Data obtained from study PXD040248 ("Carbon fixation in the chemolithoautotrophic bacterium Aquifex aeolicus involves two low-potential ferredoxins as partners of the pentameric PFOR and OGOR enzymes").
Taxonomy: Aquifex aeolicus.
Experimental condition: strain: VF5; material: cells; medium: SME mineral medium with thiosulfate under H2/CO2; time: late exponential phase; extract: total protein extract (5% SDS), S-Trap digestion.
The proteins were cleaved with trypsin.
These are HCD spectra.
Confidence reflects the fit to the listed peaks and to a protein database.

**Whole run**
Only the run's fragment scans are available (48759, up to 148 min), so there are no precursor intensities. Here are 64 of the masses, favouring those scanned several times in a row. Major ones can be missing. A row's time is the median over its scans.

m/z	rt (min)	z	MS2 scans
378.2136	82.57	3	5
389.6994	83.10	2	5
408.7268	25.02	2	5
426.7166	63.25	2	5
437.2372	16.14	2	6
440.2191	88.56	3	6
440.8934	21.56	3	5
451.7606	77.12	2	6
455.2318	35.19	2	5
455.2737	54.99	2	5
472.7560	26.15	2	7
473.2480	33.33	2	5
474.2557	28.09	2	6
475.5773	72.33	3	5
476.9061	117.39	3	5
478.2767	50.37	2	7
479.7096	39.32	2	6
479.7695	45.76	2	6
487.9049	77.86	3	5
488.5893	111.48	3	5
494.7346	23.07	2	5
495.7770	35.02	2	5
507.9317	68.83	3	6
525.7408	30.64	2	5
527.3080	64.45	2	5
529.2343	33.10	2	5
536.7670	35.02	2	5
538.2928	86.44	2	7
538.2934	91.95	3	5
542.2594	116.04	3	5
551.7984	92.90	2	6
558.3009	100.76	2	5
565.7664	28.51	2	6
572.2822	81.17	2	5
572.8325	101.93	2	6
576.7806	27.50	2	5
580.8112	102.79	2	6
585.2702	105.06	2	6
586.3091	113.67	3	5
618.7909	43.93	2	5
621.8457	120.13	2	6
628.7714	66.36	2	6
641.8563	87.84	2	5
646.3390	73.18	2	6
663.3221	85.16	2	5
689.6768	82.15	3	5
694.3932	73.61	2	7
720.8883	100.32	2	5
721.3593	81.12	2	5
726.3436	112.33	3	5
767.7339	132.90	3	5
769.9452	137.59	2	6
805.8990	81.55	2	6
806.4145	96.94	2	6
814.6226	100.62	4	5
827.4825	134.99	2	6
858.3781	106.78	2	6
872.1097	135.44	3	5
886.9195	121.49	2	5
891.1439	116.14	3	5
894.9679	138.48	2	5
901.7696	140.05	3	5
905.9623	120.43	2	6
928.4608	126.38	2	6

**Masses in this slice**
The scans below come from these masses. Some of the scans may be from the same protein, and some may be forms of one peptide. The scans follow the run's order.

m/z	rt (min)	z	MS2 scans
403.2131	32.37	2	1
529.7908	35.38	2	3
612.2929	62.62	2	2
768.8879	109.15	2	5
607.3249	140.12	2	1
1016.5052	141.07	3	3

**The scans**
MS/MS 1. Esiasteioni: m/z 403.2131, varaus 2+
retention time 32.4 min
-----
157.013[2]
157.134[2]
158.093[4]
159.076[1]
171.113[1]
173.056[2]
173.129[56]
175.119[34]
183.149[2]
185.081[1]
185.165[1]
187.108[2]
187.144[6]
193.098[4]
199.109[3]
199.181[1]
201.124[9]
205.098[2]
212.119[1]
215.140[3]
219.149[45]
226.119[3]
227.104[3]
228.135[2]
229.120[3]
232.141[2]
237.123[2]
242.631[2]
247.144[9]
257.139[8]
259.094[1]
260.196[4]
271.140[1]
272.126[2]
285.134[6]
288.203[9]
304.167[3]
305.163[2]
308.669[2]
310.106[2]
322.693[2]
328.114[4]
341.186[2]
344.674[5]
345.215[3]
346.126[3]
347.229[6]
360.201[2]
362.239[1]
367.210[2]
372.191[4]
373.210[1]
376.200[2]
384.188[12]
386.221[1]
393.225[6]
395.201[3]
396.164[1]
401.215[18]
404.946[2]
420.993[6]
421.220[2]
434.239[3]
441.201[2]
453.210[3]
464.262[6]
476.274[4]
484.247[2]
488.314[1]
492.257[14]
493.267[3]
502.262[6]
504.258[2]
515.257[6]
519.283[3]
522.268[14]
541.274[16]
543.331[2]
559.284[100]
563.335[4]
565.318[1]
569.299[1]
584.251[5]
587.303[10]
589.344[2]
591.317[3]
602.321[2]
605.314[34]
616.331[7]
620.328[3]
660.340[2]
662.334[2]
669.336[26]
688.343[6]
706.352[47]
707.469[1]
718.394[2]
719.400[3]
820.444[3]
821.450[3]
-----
Suggested sequence: VFGTPER
Reliability: near certain
From: Large ribosomal subunit protein uL18 (rplR, O67564)
Interpreted peaks: 175.119 = y1; 401.215 = y3; 559.284 = y5; 706.352 = y6; 247.144 = b2; 304.167 = b3; 502.262 = b5; 158.093 = y1-NH3; 384.188 = y3-NH3; 242.631 = y4-H2O++; 541.274 = y5-H2O; 271.140 = y5-H2O++; 688.343 = y6-H2O; 344.674 = y6-H2O++; 219.149 = a2; 159.076 = int GT; 171.113 = int TP-CO; 199.109 = int TP; 205.098 = int FG; 227.104 = int PE

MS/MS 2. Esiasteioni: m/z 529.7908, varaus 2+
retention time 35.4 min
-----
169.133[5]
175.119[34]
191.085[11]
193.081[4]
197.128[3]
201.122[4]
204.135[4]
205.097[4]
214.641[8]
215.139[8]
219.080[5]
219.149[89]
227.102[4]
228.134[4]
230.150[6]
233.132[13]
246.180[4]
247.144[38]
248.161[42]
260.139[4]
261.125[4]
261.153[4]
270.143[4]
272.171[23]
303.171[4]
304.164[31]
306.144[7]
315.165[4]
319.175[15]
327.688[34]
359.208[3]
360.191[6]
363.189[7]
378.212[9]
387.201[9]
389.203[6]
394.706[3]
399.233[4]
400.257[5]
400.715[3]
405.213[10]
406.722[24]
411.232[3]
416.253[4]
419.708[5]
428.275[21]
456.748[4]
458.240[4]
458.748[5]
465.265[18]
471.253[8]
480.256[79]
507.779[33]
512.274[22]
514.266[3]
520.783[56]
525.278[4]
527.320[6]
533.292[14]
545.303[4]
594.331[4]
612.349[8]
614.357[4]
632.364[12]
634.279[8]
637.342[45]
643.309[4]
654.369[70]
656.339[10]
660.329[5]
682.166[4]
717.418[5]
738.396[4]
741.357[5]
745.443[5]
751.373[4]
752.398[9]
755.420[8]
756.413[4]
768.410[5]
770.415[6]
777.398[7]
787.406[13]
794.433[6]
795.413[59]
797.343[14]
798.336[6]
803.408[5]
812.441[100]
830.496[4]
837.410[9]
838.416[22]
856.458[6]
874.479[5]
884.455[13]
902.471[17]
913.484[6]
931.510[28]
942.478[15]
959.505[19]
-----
Compared with scan 1, this peptide measures about 253.16 Da heavier. Shared peaks include that scan's b2, b3 and y1. Moved by the same mass: that scan's y3 to 654.369 (y5 here), y5 to 812.441 (y7 here), y6 to 959.505 (y8 here).
Suggested sequence: VFGTPERPR
Reliability: near certain
From: Large ribosomal subunit protein uL18 (rplR, O67564)
Interpreted peaks: 175.119 = y1; 272.171 = y2; 428.275 = y3; 654.369 = y5; 327.688 = y5++; 755.420 = y6; 378.212 = y6++; 812.441 = y7; 406.722 = y7++; 959.505 = y8; 480.256 = y8++; 247.144 = b2; 304.164 = b3; 405.213 = b4; 787.406 = b7; 884.455 = b8; 637.342 = y5-NH3; 319.175 = y5-NH3++; 738.396 = y6-NH3; 794.433 = y7-H2O; 795.413 = y7-NH3; 942.478 = y8-NH3; 471.253 = y8-H2O++; 387.201 = b4-H2O; 219.149 = a2; 520.783 = p-H2O++; 205.097 = int FG; 227.102 = int PE; 306.144 = int FGT
Apparently also in the isolation window: KGEIVGIDTK, charge 2, m/z 530.31; its peaks: 248.161 = y2; 315.165 = b3; 363.189 = y3; 527.320 = b5; 533.292 = y5; 632.364 = y6; 745.443 = y7; 931.510 = y9

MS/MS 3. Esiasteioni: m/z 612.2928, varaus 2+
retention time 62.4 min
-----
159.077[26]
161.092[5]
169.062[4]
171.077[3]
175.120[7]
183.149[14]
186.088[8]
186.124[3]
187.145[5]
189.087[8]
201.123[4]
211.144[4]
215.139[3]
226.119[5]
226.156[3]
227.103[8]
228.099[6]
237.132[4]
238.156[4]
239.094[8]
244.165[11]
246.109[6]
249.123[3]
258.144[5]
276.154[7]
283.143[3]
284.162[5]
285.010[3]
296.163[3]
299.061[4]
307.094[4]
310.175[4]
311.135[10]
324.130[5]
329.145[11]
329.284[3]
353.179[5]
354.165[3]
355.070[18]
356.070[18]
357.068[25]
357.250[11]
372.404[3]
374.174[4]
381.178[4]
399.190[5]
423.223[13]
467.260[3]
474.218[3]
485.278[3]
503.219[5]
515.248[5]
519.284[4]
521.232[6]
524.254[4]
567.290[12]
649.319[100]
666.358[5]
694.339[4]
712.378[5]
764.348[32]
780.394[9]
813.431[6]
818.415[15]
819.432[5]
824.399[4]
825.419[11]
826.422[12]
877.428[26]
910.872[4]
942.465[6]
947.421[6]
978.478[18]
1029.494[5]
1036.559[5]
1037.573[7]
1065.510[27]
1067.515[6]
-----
Suggested sequence: SASTLDPEFEK
Reliability: near certain
From: Large ribosomal subunit protein uL18 (rplR, O67564)
Interpreted peaks: 276.154 = y2; 423.223 = y3; 649.319 = y5; 764.348 = y6; 877.428 = y7; 978.478 = y8; 1065.510 = y9; 159.077 = b2; 246.109 = b3; 258.144 = y2-H2O; 524.254 = y9-H2O++; 228.099 = b3-H2O; 329.145 = b4-H2O; 161.092 = int ST-CO; 171.077 = int ST-H2O; 187.145 = int TL-CO; 189.087 = int ST; 215.139 = int TL; 227.103 = int PE; 374.174 = int PEF

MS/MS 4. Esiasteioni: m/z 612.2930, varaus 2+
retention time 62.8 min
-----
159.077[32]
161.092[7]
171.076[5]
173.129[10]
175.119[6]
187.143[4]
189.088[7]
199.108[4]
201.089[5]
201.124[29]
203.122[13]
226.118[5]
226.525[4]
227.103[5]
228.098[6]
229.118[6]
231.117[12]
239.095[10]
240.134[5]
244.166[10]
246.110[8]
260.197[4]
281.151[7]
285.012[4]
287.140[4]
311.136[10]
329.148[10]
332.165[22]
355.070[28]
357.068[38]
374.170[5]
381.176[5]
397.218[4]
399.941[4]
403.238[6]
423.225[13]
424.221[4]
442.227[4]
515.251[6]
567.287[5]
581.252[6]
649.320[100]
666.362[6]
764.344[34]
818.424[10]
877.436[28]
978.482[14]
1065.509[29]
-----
Same precursor as scan 3 and at about the same time. Shared peaks include scan 3's b2, b3, y3, y5, y6, y7, y8 and y9.
Suggested sequence: SASTLDPEFEK
Reliability: near certain
From: Large ribosomal subunit protein uL18 (rplR, O67564)
Interpreted peaks: 423.225 = y3; 649.320 = y5; 764.344 = y6; 877.436 = y7; 978.482 = y8; 1065.509 = y9; 159.077 = b2; 246.110 = b3; 374.170 = y6-NH3++; 228.098 = b3-H2O; 329.148 = b4-H2O; 442.227 = b5-H2O; 161.092 = int ST-CO; 171.076 = int ST-H2O; 189.088 = int ST; 199.108 = int PE-CO; 201.124 = int LD-CO; 227.103 = int PE; 229.118 = int LD

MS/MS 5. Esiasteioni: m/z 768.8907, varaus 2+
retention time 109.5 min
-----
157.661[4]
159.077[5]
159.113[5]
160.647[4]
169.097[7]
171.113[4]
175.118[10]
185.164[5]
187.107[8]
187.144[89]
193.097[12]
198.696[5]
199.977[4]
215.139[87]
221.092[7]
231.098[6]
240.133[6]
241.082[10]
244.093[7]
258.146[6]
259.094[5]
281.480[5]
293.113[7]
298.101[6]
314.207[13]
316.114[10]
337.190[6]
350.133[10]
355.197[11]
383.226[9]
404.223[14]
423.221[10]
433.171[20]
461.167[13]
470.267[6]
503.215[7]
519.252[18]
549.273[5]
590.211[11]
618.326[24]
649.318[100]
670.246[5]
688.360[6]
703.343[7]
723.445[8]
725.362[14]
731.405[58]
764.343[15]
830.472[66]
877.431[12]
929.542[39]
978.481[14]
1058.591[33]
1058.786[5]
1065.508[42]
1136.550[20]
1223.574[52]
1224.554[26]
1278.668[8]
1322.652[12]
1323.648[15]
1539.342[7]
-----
Compared with scan 4, the neutral mass is about 313.20 Da heavier. The peaks in common include that scan's y3, y5, y6, y7, y8 and y9.
Suggested sequence: TLVSASTLDPEFEK
Reliability: near certain
From: Large ribosomal subunit protein uL18 (rplR, O67564)
Interpreted peaks: 423.221 = y3; 649.318 = y5; 764.343 = y6; 877.431 = y7; 978.481 = y8; 1065.508 = y9; 1136.550 = y10; 1223.574 = y11; 1322.652 = y12; 215.139 = b2; 314.207 = b3; 258.146 = y2-H2O; 383.226 = b4-H2O; 187.144 = a2; 159.077 = int SA; 159.113 = int VS-CO; 169.097 = int VS-H2O; 187.107 = int VS; 503.215 = int PEFE; 1323.648 = y12 isotope

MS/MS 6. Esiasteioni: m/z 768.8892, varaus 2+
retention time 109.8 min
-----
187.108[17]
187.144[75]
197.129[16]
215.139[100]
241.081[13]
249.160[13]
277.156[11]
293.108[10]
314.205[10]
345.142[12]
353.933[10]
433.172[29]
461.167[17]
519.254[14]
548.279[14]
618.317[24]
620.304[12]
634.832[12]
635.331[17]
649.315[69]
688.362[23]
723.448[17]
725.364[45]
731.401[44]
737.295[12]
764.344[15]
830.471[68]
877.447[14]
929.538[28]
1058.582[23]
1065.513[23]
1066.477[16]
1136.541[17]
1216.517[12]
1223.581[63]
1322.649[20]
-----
The same precursor as scan 5 and at about the same time. Shared peaks include scan 5's b3, y5, y6, y7, y9, y10, y11 and y12.
Suggested sequence: TLVSASTLDPEFEK
Reliability: very likely
From: Large ribosomal subunit protein uL18 (rplR, O67564)
Interpreted peaks: 649.315 = y5; 764.344 = y6; 877.447 = y7; 1065.513 = y9; 1136.541 = y10; 1223.581 = y11; 1322.649 = y12; 215.139 = b2; 314.205 = b3; 197.129 = b2-H2O; 187.144 = a2; 187.108 = int VS

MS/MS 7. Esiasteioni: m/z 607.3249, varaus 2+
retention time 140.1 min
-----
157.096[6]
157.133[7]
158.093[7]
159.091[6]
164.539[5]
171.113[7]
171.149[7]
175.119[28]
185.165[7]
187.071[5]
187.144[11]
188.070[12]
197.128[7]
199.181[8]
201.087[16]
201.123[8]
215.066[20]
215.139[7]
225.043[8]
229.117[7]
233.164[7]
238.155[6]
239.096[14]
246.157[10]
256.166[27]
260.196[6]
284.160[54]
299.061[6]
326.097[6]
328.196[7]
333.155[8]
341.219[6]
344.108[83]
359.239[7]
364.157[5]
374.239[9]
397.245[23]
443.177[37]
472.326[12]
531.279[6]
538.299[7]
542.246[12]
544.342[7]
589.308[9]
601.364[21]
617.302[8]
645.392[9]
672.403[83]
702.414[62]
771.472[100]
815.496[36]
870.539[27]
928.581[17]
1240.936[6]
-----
Suggested sequence: (fo)-DAEVVAEIIAR
Reliability: very likely
From: Large ribosomal subunit protein uL18 (rplR, O67564)
Interpreted peaks: 175.119 = y1; 246.157 = y2; 359.239 = y3; 472.326 = y4; 601.364 = y5; 672.403 = y6; 771.472 = y7; 870.539 = y8; 215.066 = b2; 344.108 = b3; 443.177 = b4; 542.246 = b5; 158.093 = y1-NH3; 328.196 = y6-NH3++; 326.097 = b3-H2O; 187.071 = a2; 171.113 = int VA; 201.087 = int AE; 201.123 = int EV-CO; 229.117 = int EV

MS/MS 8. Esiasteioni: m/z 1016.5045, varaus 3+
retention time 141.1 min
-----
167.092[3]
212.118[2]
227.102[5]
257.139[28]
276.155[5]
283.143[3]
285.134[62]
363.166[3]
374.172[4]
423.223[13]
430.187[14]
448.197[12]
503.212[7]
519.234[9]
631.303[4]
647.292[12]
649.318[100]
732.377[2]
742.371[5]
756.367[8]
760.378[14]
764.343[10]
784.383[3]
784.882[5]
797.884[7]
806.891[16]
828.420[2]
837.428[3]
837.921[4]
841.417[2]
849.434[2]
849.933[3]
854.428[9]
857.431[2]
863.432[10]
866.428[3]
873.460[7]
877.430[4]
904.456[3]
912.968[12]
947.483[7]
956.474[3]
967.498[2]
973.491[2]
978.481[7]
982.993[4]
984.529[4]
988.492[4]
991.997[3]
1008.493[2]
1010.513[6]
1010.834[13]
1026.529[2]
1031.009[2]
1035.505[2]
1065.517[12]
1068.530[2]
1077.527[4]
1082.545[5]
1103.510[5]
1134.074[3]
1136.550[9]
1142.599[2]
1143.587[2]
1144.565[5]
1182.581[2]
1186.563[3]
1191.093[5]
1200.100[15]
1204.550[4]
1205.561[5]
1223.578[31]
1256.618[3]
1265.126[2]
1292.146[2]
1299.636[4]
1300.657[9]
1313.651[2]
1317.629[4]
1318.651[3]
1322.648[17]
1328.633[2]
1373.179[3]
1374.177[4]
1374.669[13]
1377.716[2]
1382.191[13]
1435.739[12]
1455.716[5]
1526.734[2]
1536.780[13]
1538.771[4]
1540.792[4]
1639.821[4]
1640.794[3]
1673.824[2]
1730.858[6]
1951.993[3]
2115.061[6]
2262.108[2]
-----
Against scan 5, the neutral mass is about 1510.72 Da heavier. Shared peaks include scan 5's y5, y6, y7, y8, y9, y10, y11 and y12.
Suggested sequence: HFYAQIIDDTIGHTLVSASTLDPEFEK
Reliability: near certain
From: Large ribosomal subunit protein uL18 (rplR, O67564)
Interpreted peaks: 276.155 = y2; 423.223 = y3; 212.118 = y3++; 649.318 = y5; 764.343 = y6; 877.430 = y7; 978.481 = y8; 1065.517 = y9; 1136.550 = y10; 1223.578 = y11; 1322.648 = y12; 1435.739 = y13; 1536.780 = y14; 1673.824 = y15; 837.428 = y15++; 1730.858 = y16; 1144.565 = y21++; 1265.126 = y23++; 1300.657 = y24++; 1382.191 = y25++; 1455.716 = y26++; 285.134 = b2; 448.197 = b3; 519.234 = b4; 647.292 = b5; 760.378 = b6; 873.460 = b7; 988.492 = b8; 1103.510 = b9; 1204.550 = b10; 1317.629 = b11; 1374.669 = b12; 756.367 = b13++; 806.891 = b14++; 863.432 = b15++; 912.968 = b16++; 956.474 = b17++; 991.997 = b18++; 1035.505 = b19++; 1142.599 = b21++; 1200.100 = b22++; 631.303 = y5-H2O; 1205.561 = y11-H2O; 828.420 = y15-H2O++; 857.431 = y16-NH3++; 1256.618 = y23-NH3++; 1292.146 = y24-NH3++; 1373.179 = y25-H2O++; 430.187 = b3-H2O; 742.371 = b6-H2O; 1186.563 = b10-H2O; 1299.636 = b11-H2O; 797.884 = b14-H2O++; 854.428 = b15-H2O++; 904.456 = b16-NH3++; 947.483 = b17-H2O++; 982.993 = b18-H2O++; 1077.527 = b20-NH3++; 1134.074 = b21-NH3++; 1191.093 = b22-H2O++; 257.139 = a2; 732.377 = a6; 1010.513 = p-H2O+++; 1010.834 = p-NH3+++; 227.102 = int PE; 363.166 = int YAQ; 374.172 = int PEF; 503.212 = int PEFE

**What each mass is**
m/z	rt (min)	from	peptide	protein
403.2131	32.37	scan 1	VFGTPER	rplR
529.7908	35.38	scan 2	VFGTPERPR	rplR
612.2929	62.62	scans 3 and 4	SASTLDPEFEK	rplR
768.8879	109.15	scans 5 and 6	TLVSASTLDPEFEK	rplR
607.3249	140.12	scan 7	(fo)-DAEVVAEIIAR	rplR
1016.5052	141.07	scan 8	HFYAQIIDDTIGHTLVSASTLDPEFEK	rplR

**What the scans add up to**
- Scans 1, 2, 3, 4, 5, 6, 7 and 8: 6 peptides of Large ribosomal subunit protein uL18 (rplR, O67564). These scans cover residues 22-30, 39-65 and 77-87 of its 124 residues.